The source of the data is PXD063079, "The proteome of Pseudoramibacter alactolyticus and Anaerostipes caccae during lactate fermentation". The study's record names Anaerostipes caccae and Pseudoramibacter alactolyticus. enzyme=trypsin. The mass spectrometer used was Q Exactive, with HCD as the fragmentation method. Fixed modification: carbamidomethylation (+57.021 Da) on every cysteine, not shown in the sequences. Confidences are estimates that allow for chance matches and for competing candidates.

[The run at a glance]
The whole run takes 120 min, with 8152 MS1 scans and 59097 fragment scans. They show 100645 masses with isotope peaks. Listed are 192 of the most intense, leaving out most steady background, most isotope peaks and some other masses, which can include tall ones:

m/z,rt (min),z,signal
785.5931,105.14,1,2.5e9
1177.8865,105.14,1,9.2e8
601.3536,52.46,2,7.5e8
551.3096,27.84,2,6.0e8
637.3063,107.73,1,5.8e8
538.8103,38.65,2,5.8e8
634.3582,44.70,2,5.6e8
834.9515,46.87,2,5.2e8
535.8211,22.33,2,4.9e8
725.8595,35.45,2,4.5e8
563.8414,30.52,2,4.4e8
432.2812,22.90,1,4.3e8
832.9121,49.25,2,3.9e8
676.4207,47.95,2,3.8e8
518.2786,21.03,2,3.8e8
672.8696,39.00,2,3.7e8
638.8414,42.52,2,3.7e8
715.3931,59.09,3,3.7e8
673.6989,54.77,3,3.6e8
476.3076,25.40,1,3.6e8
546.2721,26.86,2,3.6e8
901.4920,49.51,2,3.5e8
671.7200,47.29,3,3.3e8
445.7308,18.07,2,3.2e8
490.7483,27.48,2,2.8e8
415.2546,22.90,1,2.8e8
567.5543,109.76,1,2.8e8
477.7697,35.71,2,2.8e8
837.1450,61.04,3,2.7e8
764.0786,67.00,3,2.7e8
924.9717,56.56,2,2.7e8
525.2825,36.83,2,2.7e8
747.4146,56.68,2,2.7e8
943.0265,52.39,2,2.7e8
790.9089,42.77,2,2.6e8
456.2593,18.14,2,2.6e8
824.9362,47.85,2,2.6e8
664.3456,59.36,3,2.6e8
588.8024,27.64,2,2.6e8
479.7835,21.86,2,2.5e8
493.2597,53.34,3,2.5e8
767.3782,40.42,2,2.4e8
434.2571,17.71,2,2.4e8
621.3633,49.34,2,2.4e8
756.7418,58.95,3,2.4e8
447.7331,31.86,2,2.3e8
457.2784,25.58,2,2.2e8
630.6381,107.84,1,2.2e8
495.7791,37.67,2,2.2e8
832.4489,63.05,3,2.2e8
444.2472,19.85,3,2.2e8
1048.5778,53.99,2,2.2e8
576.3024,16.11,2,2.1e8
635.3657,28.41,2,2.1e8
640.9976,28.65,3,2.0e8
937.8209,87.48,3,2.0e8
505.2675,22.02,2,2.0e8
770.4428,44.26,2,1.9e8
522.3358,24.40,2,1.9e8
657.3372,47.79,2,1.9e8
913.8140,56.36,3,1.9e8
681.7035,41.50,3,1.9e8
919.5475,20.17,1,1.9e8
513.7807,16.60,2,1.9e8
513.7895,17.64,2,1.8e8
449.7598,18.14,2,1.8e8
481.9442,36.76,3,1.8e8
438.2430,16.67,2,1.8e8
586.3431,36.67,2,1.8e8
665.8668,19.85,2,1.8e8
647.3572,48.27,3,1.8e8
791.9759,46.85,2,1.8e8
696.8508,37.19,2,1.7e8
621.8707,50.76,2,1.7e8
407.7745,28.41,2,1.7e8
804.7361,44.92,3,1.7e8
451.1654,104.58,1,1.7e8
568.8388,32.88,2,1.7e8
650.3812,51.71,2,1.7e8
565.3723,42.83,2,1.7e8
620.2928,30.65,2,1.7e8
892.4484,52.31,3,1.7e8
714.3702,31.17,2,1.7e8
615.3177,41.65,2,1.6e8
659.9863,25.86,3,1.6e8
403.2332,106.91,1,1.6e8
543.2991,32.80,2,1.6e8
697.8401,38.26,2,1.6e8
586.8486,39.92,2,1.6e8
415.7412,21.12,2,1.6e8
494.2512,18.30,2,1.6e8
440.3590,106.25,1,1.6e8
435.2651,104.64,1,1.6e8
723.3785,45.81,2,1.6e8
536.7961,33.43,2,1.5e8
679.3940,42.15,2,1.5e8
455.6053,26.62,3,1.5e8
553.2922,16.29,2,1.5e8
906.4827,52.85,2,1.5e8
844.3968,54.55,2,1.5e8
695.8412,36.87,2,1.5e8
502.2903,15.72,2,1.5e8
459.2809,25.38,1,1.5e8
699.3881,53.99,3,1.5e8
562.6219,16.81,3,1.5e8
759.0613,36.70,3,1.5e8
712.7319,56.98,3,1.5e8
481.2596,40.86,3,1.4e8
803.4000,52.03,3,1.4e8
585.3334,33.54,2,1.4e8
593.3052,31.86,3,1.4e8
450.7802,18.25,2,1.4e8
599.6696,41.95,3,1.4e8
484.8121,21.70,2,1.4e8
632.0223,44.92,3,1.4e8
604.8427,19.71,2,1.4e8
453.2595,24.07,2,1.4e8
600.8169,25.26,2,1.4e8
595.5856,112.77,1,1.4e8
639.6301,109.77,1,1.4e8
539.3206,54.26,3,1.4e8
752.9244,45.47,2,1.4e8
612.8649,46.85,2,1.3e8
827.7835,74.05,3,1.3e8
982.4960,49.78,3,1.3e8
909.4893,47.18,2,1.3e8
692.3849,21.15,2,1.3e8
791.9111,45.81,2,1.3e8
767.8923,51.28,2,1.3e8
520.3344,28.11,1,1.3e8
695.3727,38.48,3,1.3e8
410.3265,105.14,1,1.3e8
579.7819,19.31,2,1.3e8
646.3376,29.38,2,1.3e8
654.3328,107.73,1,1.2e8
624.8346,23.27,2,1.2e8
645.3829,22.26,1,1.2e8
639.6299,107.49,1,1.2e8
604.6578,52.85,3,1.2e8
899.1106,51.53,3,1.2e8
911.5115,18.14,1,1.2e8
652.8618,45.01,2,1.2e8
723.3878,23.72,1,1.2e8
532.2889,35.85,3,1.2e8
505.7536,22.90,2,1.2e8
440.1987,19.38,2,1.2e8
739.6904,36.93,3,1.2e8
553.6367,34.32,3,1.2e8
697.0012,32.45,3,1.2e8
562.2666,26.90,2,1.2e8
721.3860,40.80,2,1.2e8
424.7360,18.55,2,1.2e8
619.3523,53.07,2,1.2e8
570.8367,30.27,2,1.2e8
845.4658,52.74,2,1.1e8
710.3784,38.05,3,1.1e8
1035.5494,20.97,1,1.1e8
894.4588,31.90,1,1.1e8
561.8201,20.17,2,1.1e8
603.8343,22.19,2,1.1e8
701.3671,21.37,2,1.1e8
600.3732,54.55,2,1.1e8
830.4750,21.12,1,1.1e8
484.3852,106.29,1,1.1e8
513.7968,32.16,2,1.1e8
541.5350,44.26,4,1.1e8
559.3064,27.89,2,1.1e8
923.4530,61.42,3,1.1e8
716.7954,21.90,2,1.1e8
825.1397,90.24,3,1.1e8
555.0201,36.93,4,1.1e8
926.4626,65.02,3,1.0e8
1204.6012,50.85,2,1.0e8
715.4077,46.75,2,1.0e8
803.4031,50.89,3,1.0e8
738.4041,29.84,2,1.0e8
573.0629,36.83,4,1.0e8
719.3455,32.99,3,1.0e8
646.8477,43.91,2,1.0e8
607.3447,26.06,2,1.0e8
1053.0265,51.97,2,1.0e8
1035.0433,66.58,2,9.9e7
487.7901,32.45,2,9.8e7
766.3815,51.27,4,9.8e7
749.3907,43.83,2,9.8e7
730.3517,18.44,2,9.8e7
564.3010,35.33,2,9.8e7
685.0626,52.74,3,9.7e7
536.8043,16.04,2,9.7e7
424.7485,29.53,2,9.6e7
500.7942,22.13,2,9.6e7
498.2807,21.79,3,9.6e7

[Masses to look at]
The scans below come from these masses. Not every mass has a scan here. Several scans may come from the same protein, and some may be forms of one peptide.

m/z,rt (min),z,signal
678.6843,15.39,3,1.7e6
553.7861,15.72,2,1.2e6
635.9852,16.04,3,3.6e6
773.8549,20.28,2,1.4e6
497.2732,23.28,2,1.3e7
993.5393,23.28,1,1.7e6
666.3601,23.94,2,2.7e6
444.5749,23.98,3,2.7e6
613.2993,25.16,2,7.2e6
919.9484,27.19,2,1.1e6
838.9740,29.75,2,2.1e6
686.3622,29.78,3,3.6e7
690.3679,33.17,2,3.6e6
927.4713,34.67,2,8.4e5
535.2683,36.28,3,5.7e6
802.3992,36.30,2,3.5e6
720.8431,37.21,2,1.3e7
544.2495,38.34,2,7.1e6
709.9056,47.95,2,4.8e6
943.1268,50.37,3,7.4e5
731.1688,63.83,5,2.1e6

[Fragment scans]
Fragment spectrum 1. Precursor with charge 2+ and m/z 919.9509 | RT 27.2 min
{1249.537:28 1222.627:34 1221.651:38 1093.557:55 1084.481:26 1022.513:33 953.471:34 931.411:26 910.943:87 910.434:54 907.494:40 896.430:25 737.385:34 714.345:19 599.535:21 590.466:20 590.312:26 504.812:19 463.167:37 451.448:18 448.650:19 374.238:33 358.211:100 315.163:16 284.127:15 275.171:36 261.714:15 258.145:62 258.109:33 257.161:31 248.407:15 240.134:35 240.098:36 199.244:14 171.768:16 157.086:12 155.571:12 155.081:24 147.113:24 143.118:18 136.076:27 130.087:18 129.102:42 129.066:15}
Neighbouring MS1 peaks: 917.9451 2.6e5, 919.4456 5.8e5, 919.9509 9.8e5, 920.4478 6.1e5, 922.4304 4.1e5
Likeliest peptide: EQETEKADGLFSEVQK with an M+1 precursor
Estimated probability: 0.99
Identified fragments: y1+ +K 147.113; y2+ +Q 275.171; y3+ +V 374.238; y5+ +SE 590.312; y6+ +F 737.385; y8+ +GL 907.494; y9+ +D 1022.513; y10+ +A 1093.557; y11+ +K 1221.651; b2+ +EQ 258.109; b8+ 931.411; y1-H2O+ 129.102; y1-NH3+ 130.087; y2-H2O+ 257.161; y2-NH3+ 258.145; b2-H2O+ 240.098; b10-NH3+ 1084.481; p-H2O++ 910.434; p-NH3++ 910.943

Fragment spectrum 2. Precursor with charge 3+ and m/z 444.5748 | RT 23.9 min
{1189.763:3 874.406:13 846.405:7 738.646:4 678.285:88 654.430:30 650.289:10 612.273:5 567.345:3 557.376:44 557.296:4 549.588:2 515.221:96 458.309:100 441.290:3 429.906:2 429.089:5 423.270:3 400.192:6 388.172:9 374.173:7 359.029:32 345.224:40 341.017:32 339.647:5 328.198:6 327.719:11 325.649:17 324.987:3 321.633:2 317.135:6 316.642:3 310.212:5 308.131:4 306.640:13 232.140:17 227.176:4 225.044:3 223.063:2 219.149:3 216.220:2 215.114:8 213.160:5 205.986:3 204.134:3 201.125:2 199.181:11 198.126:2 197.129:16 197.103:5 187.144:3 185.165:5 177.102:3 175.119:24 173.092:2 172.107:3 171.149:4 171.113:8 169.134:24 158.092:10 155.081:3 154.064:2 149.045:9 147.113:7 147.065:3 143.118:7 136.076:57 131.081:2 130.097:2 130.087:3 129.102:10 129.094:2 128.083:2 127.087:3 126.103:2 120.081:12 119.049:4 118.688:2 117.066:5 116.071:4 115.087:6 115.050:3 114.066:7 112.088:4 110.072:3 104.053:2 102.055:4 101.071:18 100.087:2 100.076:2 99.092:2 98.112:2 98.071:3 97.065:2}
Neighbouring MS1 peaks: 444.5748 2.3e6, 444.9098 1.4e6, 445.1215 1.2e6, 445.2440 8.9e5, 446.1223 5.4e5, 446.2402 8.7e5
Likeliest peptide: GRGEDYPVIIGR
Estimated probability: 0.99
Identified fragments: y1+ +R 175.119; y2+ +G 232.140; y3+ +I 345.224; y4+ +I 458.309; y5+ +V 557.376; y6+ +P 654.430; y6++ 327.719; b4+ 400.192; b5+ +D 515.221; b6+ +Y 678.285; b6++ 339.647; b7++ +P 388.172; b8+ +V 874.406; y1-NH3+ 158.092; y2-NH3+ 215.114; y3-NH3+ 328.198; b2-NH3+ 197.103; a6+ 650.289; a8+ 846.405; internal IG-CO 143.118; internal PV-CO 169.134; internal IG 171.113; internal VI-CO 185.165; internal PV 197.129; internal II-CO 199.181; internal VI 213.160; internal II 227.176; internal PVI 310.212; imm. E 102.055; imm. R-NH3 112.088; imm. Y 136.076

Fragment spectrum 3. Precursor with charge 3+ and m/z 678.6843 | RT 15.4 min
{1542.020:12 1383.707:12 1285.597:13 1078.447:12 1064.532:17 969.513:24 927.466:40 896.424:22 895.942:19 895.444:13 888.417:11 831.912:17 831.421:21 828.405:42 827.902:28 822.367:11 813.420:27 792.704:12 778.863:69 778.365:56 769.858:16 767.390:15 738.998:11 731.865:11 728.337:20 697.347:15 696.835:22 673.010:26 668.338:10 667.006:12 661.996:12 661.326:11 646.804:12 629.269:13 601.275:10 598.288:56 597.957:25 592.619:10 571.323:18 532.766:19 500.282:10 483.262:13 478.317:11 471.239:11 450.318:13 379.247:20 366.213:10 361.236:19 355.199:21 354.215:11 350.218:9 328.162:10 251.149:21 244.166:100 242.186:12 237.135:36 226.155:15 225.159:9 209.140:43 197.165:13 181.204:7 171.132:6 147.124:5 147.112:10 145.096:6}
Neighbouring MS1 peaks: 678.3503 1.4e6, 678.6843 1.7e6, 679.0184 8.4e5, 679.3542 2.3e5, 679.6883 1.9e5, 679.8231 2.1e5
Likeliest peptide: KLHVYAGAEHNNQAQQPK with an M+1 precursor
Estimated probability: 0.99
Identified fragments: y1+ +K 147.112; y2+ +P 244.166; y4+ +QQ 500.282; y5+ +A 571.323; y7+ +NQ 813.420; y8+ +N 927.466; y9+ +H 1064.532; y9++ 532.766; y12++ +GAE 661.326; y13++ +A 696.835; y14++ +Y 778.365; y15++ +V 827.902; y16++ +H 896.424; y16+++ 597.957; b2+ +KL 242.186; b3+ +H 379.247; b4+ +V 478.317; b9+ 969.513; b13++ 731.865; b14++ +A 767.390; b15++ +Q 831.421; b16++ +Q 895.444; y2-H2O+ 226.155; y3-H2O+ 354.215; y3-NH3+ 355.199; y4-NH3+ 483.262; y14-NH3++ 769.858; b2-NH3+ 225.159; b3-H2O+ 361.236; a4+ 450.318; internal HV-CO 209.140; internal HV 237.135; internal LH 251.149; internal QAQ 328.162; internal LHV 350.218; internal HVYA 471.239; y16+++ 13C 598.288; y14++ 13C 778.863; y15++ 13C 828.405; b16++ 13C 895.942

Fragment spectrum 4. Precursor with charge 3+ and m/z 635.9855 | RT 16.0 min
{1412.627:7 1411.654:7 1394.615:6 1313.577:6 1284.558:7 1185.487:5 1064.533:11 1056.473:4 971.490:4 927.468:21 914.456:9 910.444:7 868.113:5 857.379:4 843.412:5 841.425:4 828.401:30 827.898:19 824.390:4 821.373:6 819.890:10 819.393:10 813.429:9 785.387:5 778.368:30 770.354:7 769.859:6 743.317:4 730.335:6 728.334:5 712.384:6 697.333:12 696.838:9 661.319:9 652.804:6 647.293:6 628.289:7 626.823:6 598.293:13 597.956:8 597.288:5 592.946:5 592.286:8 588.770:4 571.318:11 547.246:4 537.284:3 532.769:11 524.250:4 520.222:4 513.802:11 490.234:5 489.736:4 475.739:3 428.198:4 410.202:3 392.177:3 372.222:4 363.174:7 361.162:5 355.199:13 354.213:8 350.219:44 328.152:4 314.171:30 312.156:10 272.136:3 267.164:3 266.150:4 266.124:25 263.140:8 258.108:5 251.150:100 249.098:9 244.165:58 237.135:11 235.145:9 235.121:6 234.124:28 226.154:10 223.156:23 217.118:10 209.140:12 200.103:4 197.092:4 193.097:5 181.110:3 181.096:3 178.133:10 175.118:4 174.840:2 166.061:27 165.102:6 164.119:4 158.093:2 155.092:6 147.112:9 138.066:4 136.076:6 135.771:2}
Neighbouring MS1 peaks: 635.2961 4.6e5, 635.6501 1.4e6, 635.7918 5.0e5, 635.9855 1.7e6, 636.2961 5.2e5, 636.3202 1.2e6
Likeliest peptide: LHVYAGAEHNNQAQQPK with an M+1 precursor
Estimated probability: 0.99
Identified fragments: y1+ +K 147.112; y2+ +P 244.165; y3+ +Q 372.222; y5+ +AQ 571.318; y7+ +NQ 813.429; y8+ +N 927.468; y9+ +H 1064.533; y9++ 532.769; y10++ +E 597.288; y12++ +GA 661.319; y13++ +A 696.838; y14++ +Y 778.368; y15++ +V 827.898; y16+++ +H 597.956; b2+ +LH 251.150; b3+ +V 350.219; b7+ 712.384; b8+ +E 841.425; b9++ +H 489.736; y2-H2O+ 226.154; y3-H2O+ 354.213; y3-NH3+ 355.199; y8-NH3+ 910.444; y9-NH3++ 524.250; y10-NH3++ 588.770; y12-NH3++ 652.804; y14-NH3++ 769.859; y15-NH3++ 819.393; a2+ 223.156; internal QA 200.103; internal HV-CO 209.140; internal VY-CO 235.145; internal HV 237.135; internal GAE 258.108; internal VY 263.140; imm. Y 136.076; b9++ 13C 490.234; y16+++ 13C 598.293; y14-NH3++ 13C 770.354; y15-NH3++ 13C 819.890; y15++ 13C 828.401

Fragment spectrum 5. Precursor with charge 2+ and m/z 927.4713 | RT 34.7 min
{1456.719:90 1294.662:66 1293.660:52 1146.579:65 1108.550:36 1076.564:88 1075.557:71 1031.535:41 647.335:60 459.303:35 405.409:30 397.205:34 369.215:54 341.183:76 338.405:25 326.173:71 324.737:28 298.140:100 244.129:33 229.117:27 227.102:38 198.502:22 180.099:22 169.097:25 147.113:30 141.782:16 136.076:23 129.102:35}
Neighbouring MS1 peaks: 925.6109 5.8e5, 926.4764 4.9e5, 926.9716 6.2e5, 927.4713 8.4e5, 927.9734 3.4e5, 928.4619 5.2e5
Likeliest peptide: unknown

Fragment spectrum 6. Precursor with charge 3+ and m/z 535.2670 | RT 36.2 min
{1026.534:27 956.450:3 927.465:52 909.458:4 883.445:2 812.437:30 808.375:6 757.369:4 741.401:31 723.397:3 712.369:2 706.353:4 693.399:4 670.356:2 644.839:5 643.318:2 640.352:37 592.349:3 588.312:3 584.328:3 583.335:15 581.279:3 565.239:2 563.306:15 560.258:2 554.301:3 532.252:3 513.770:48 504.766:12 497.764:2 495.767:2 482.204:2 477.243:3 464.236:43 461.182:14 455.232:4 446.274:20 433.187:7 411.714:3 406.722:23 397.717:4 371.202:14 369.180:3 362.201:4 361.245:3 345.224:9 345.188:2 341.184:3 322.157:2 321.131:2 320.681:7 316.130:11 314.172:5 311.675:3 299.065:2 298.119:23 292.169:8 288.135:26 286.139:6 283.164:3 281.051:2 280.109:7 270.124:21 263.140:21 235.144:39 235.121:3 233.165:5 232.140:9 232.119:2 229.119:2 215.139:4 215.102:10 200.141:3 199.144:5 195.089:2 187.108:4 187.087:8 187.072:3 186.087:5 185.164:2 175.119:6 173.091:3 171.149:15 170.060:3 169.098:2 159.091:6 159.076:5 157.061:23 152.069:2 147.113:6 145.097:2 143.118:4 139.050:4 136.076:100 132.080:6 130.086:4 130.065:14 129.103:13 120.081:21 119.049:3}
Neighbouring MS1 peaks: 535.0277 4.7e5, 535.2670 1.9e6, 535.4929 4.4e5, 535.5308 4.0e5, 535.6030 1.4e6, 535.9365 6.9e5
Likeliest peptide: EWYVVDATGHTLGR
Estimated probability: 0.99
Identified fragments: y1+ +R 175.119; y2+ +G 232.140; y3+ +L 345.224; y4+ +T 446.274; y5+ +H 583.335; y5++ 292.169; y6+ +G 640.352; y6++ 320.681; y7+ +T 741.401; y7++ 371.202; y8+ +A 812.437; y8++ 406.722; y9+ +D 927.465; y9++ 464.236; y10+ +V 1026.534; y10++ 513.770; y11++ +V 563.306; y12++ +Y 644.839; b2+ +EW 316.130; y5-H2O++ 283.164; y6-H2O++ 311.675; y7-H2O+ 723.397; y7-H2O++ 362.201; y8-H2O++ 397.717; y9-H2O+ 909.458; y9-H2O++ 455.232; y10-H2O++ 504.766; y11-H2O++ 554.301; b2-H2O+ 298.119; b3-H2O+ 461.182; a2+ 288.135; internal AT-CO 145.097; internal TG 159.076; internal VV-CO 171.149; internal AT 173.091; internal DA 187.072; internal VD-CO 187.108; internal GH 195.089; internal VV 199.144; internal VD 215.102; internal TL 215.139; internal YV-CO 235.144; internal YV 263.140; internal VDA 286.139; internal VVD 314.172; imm. Y 136.076; imm. W 159.091

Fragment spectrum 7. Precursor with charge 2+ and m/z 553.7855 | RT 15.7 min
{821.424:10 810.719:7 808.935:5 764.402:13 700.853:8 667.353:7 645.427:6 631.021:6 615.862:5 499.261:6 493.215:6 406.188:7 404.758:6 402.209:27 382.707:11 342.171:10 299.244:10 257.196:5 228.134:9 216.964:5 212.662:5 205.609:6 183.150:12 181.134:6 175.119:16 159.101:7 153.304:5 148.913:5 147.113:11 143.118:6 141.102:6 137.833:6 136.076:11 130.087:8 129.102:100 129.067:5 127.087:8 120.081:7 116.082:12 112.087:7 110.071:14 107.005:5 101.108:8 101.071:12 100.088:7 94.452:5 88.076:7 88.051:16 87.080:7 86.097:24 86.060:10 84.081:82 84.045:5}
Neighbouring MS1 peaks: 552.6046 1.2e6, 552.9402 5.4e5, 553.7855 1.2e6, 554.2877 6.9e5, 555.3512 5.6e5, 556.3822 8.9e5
Likeliest peptide: unidentified

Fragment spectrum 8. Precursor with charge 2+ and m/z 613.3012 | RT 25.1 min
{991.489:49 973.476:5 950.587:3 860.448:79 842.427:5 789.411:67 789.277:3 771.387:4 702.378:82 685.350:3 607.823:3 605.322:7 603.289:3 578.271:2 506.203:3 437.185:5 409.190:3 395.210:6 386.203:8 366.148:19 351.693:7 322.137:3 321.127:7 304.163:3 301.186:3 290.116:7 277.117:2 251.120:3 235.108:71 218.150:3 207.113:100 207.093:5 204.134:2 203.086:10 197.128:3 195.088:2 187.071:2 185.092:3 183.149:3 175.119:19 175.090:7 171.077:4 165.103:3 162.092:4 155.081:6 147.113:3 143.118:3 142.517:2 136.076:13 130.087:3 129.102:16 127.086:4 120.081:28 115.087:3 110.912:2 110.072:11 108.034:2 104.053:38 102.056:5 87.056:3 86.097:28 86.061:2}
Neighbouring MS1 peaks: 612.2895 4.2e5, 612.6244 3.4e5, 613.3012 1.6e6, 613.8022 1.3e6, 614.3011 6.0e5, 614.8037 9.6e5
Likeliest peptide: SFMASPSTIER
Estimated probability: 0.99
Identified fragments: y1+ +R 175.119; y2+ +E 304.163; y5+ +STI 605.322; y6+ +P 702.378; y6++ 351.693; y7+ +S 789.411; y7++ 395.210; y8+ +A 860.448; y9+ +M 991.489; b2+ +SF 235.108; b3+ +M 366.148; b4+ +A 437.185; y6-NH3+ 685.350; y7-H2O++ 386.203; y9-H2O+ 973.476; b5-H2O+ 506.203; a2+ 207.113; a4+ 409.190; internal MA-CO 175.090; internal SP 185.092; internal MA 203.086; internal MAS 290.116; imm. L/I 86.097; imm. E 102.056; imm. M 104.053; imm. F 120.081

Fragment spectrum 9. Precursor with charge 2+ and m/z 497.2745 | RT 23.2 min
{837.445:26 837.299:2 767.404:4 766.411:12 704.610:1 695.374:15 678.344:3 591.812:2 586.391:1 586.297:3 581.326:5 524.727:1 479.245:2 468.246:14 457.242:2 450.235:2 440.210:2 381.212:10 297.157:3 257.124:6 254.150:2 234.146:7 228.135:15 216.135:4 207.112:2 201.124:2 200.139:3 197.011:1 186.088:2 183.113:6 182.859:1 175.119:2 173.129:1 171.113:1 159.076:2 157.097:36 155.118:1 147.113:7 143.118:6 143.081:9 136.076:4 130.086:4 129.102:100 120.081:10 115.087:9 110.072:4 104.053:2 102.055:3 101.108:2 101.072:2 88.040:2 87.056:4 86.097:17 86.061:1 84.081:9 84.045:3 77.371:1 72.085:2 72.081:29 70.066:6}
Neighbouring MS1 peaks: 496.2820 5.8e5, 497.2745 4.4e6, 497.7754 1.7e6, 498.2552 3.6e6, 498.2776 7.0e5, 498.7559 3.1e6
Likeliest peptide: GVAANLSFSK
Estimated probability: 0.99
Identified fragments: y1+ +K 147.113; y2+ +S 234.146; y3+ +F 381.212; y4+ +S 468.246; y5+ +L 581.326; y6+ +N 695.374; y7+ +A 766.411; y8+ +A 837.445; b2+ +GV 157.097; b3+ +A 228.135; y1-NH3+ 130.086; y2-H2O+ 216.135; y4-H2O+ 450.235; y6-NH3+ 678.344; a2+ 129.102; a3+ 200.139; internal AA-CO 115.087; internal AA 143.081; internal VA-CO 143.118; internal VA 171.113; internal LS-CO 173.129; internal LS-H2O 183.113; internal AN 186.088; internal LS 201.124; internal AAN 257.124; imm. V 72.081; imm. K-NH3 84.081; imm. L/I 86.097; imm. N 87.056; imm. K 101.108; imm. F 120.081

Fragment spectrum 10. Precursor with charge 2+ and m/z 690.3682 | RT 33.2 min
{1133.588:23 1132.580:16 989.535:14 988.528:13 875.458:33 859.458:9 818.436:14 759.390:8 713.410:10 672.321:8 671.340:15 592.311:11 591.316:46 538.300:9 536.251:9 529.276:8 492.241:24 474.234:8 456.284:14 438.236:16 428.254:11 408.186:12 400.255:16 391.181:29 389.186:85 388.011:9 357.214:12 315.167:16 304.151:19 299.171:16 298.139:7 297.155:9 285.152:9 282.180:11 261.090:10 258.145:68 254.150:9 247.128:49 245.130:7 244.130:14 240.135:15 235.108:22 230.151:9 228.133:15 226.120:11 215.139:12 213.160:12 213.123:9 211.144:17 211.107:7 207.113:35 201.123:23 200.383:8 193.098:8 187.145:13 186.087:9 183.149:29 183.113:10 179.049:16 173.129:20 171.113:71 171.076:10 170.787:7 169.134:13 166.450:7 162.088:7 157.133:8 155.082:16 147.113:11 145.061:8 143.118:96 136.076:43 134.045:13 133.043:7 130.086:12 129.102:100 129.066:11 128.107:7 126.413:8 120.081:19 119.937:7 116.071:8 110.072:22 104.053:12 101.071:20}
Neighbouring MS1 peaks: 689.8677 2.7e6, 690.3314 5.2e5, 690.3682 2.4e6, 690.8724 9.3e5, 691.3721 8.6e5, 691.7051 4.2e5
Likeliest peptide: AYKEVVQGISGLD with an M+1 precursor
Estimated probability: 0.99
Identified fragments: y1+ +D 134.045; y2+ +L 247.128; y3+ +G 304.151; y4+ +S 391.181; b2+ +AY 235.108; b4+ +KE 492.241; b5+ +V 591.316; b7+ +VQ 818.436; b8+ +G 875.458; b8++ 438.236; b9+ +I 988.528; b10++ +S 538.300; b11+ +G 1132.580; y7-H2O+ 671.340; y7-NH3+ 672.321; b4-H2O+ 474.234; a2+ 207.113; internal GIS-H2O 240.135; internal GIS 258.145; internal QGI 299.171; internal GISG 315.167; internal KEV 357.214; internal KEVV 456.284; imm. Q 101.071; imm. Y 136.076; b9+ 13C 989.535; b11+ 13C 1133.588

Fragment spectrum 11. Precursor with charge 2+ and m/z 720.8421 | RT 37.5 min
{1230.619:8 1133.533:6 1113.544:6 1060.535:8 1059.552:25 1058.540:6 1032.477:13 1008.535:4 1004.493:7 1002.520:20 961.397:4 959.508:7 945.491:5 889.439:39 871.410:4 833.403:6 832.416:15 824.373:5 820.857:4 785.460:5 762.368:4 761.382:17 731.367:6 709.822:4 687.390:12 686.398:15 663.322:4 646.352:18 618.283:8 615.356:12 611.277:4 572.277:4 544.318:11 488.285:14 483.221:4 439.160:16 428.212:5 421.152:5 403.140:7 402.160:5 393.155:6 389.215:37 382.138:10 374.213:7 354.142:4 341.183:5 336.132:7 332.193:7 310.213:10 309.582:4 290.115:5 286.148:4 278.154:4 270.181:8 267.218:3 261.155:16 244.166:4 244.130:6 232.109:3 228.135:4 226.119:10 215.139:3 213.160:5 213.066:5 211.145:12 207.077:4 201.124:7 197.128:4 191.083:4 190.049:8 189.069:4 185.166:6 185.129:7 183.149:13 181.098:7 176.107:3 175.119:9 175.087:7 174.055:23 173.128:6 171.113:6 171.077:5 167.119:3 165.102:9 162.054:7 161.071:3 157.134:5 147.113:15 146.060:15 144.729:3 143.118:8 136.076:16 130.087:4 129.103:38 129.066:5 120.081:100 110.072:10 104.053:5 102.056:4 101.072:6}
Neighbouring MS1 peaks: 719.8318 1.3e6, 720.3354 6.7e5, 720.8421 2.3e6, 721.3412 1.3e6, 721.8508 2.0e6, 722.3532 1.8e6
Likeliest peptide: no reliable match

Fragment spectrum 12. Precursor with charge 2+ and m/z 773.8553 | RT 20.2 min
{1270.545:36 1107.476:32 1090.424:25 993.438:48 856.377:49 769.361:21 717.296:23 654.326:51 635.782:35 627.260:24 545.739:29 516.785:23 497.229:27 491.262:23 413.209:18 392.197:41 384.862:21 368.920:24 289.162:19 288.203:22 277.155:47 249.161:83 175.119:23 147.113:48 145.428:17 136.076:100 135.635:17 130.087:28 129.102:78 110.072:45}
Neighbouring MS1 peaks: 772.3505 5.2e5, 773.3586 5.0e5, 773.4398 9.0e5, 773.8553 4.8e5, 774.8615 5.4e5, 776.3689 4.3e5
Likeliest peptide: IYYNHSDYVGGMK
Estimated probability: 0.99
Identified fragments: y1+ +K 147.113; y4+ +GGM 392.197; y5+ +V 491.262; y6+ +Y 654.326; y7+ +D 769.361; y8+ +S 856.377; y9+ +H 993.438; y9++ 497.229; y10+ +N 1107.476; y11+ +Y 1270.545; y11++ 635.782; b2+ +IY 277.155; y1-H2O+ 129.102; y1-NH3+ 130.087; y10-NH3++ 545.739; y11-NH3++ 627.260; a2+ 249.161; imm. H 110.072; imm. Y 136.076

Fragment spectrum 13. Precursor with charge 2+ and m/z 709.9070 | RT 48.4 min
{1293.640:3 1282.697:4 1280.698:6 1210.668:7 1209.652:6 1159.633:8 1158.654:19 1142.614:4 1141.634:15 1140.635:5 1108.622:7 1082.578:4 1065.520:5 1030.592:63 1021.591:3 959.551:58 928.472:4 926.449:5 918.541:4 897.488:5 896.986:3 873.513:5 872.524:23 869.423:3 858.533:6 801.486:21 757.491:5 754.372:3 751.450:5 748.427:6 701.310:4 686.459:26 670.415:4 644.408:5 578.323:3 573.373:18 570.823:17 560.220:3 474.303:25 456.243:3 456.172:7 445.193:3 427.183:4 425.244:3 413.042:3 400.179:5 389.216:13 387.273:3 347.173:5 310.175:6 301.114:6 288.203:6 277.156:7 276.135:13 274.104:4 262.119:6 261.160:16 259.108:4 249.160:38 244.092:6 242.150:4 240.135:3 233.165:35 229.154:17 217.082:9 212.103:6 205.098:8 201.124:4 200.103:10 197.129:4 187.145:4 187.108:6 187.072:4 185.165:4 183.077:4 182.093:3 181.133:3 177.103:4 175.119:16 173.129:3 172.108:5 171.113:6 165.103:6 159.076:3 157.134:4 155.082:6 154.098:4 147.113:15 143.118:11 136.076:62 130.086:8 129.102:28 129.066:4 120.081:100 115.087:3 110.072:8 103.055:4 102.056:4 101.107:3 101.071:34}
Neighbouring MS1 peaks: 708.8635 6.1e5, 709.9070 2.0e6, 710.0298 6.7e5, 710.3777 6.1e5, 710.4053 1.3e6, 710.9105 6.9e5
Likeliest peptide: LFQASADLVSVIR
Estimated probability: 0.99
Identified fragments: y1+ +R 175.119; y2+ +I 288.203; y3+ +V 387.273; y4+ +S 474.303; y5+ +V 573.373; y6+ +L 686.459; y7+ +D 801.486; y8+ +A 872.524; y9+ +S 959.551; y10+ +A 1030.592; y11+ +Q 1158.654; b2+ +LF 261.160; b3+ +Q 389.216; y11-H2O+ 1140.635; y11-NH3+ 1141.634; y11-H2O++ 570.823; b9-NH3+ 928.472; a2+ 233.165; internal AS 159.076; internal QA-CO 172.108; internal AD 187.072; internal VS 187.108; internal QA 200.103; internal SAD 274.104; internal FQ 276.135; internal FQA 347.173; imm. Q 101.071; imm. F 120.081

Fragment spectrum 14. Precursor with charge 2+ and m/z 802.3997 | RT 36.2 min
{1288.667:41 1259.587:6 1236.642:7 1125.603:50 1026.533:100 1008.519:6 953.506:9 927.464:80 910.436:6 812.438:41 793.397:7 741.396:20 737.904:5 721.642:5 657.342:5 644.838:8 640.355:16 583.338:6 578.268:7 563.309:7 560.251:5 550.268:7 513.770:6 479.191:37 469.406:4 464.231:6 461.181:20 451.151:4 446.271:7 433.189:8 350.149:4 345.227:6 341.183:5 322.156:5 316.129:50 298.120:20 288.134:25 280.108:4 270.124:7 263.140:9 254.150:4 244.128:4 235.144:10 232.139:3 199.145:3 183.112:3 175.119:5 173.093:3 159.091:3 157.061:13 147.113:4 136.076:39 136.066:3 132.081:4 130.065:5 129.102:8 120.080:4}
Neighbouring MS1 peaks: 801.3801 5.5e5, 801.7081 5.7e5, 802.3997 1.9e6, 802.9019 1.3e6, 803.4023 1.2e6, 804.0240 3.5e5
Same neutral mass as scan 6, in a different charge state and at about the same time. The peaks in common include scan 6's y7+, y8+, y9+, y9++, y10+, y10++, y11++ and y12++.
Likeliest peptide: EWYVVDATGHTLGR
Estimated probability: 0.99
Identified fragments: y1+ +R 175.119; y2+ +G 232.139; y3+ +L 345.227; y4+ +T 446.271; y5+ +H 583.338; y6+ +G 640.355; y7+ +T 741.396; y8+ +A 812.438; y9+ +D 927.464; y9++ 464.231; y10+ +V 1026.533; y10++ 513.770; y11+ +V 1125.603; y11++ 563.309; y12+ +Y 1288.667; y12++ 644.838; b2+ +EW 316.129; b3+ +Y 479.191; b4+ +V 578.268; b11+ 1259.587; y9-NH3+ 910.436; y10-H2O+ 1008.519; b2-H2O+ 298.120; b3-H2O+ 461.181; b4-H2O+ 560.251; a2+ 288.134; a4+ 550.268; p-H2O++ 793.397; internal AT 173.093; internal VV 199.145; internal YV-CO 235.144; internal YV 263.140; internal WY-CO 322.156; internal WY 350.149; imm. Y 136.076; imm. W 159.091

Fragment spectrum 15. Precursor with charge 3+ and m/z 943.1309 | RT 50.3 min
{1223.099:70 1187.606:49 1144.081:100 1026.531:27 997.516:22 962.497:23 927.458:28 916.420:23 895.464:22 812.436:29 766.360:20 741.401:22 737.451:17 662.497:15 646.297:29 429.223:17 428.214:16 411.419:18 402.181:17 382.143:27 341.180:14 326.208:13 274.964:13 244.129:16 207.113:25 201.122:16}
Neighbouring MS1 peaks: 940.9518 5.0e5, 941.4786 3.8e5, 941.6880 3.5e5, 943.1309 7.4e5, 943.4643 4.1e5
Likeliest peptide: SFM(+15.99)ASPSTIEREWYVVDATGHTLGR with an M+1 precursor
Estimated probability: 0.90
Identified fragments: y7+ 741.401; y8+ +A 812.436; y9+ +D 927.458; y10+ +V 1026.531; y20++ 1144.081; y21++ +S 1187.606; y22++ +A 1223.099; b3+ +SFM(+15.99) 382.143; a2+ 207.113

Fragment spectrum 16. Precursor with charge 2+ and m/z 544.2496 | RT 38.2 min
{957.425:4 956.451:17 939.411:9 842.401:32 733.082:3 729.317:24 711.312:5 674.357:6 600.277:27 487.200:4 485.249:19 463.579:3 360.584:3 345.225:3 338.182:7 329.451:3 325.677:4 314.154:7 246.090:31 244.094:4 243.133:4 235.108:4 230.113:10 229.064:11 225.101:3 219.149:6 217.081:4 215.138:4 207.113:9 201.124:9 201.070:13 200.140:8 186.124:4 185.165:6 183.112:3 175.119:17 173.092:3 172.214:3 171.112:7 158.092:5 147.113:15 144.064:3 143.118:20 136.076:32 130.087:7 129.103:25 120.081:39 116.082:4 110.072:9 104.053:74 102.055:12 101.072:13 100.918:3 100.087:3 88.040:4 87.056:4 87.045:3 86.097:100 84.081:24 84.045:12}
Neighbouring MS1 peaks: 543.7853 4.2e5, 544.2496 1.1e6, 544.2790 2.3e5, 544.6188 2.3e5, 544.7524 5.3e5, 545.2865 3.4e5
Likeliest peptide: MNLEDFYR
Estimated probability: 0.99
Identified fragments: y1+ +R 175.119; y2+ +Y 338.182; y3+ +F 485.249; y4+ +D 600.277; y5+ +E 729.317; y6+ +L 842.401; y7+ +N 956.451; b2+ +MN 246.090; y1-NH3+ 158.092; y5-H2O+ 711.312; y7-NH3+ 939.411; b2-NH3+ 229.064; internal LE-CO 215.138; internal LE 243.133; imm. E-H2O 84.045; imm. L/I 86.097; imm. N 87.056; imm. D 88.040; imm. E 102.055; imm. M 104.053; imm. F 120.081; imm. Y 136.076

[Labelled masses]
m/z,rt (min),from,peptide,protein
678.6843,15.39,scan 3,KLHVYAGAEHNNQAQQPK with an M+1 precursor,rplM
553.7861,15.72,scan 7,unassigned,-
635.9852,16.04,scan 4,LHVYAGAEHNNQAQQPK with an M+1 precursor,rplM
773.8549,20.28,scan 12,IYYNHSDYVGGMK,rplM
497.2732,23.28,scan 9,GVAANLSFSK,HPt domain-containing protein (B0MBB9)
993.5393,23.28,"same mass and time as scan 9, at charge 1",GVAANLSFSK,HPt domain-containing protein (B0MBB9)
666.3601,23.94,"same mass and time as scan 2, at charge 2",GRGEDYPVIIGR,HPt domain-containing protein (B0MBB9)
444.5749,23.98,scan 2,GRGEDYPVIIGR,HPt domain-containing protein (B0MBB9)
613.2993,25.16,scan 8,SFMASPSTIER,rplM
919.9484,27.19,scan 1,EQETEKADGLFSEVQK with an M+1 precursor,HPt domain-containing protein (B0MBB9)
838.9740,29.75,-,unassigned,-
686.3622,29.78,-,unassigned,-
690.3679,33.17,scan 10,AYKEVVQGISGLD with an M+1 precursor,HPt domain-containing protein (B0MBB9)
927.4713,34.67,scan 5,unassigned,-
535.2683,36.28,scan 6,EWYVVDATGHTLGR,rplM
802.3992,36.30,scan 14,EWYVVDATGHTLGR,rplM
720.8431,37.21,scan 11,unassigned,-
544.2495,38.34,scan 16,MNLEDFYR,HPt domain-containing protein (B0MBB9)
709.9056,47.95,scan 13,LFQASADLVSVIR,HPt domain-containing protein (B0MBB9)
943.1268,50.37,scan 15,SFM(+15.99)ASPSTIEREWYVVDATGHTLGR with an M+1 precursor,rplM
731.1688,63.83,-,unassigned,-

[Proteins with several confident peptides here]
- Scans 1, 2, 9, 10, 13 and 16: 6 peptides of HPt domain-containing protein (ANACAC_00846, B0MBB9, Anaerostipes caccae). These scans cover residues 1-20 and 65-116 of its 116 residues.
- Scans 3, 4, 6, 8, 12, 14 and 15: 6 peptides of Large ribosomal subunit protein uL13 (rplM, B0MGX5, Anaerostipes caccae). These scans cover residues 3-27, 73-85 and 121-138 of its 144 residues.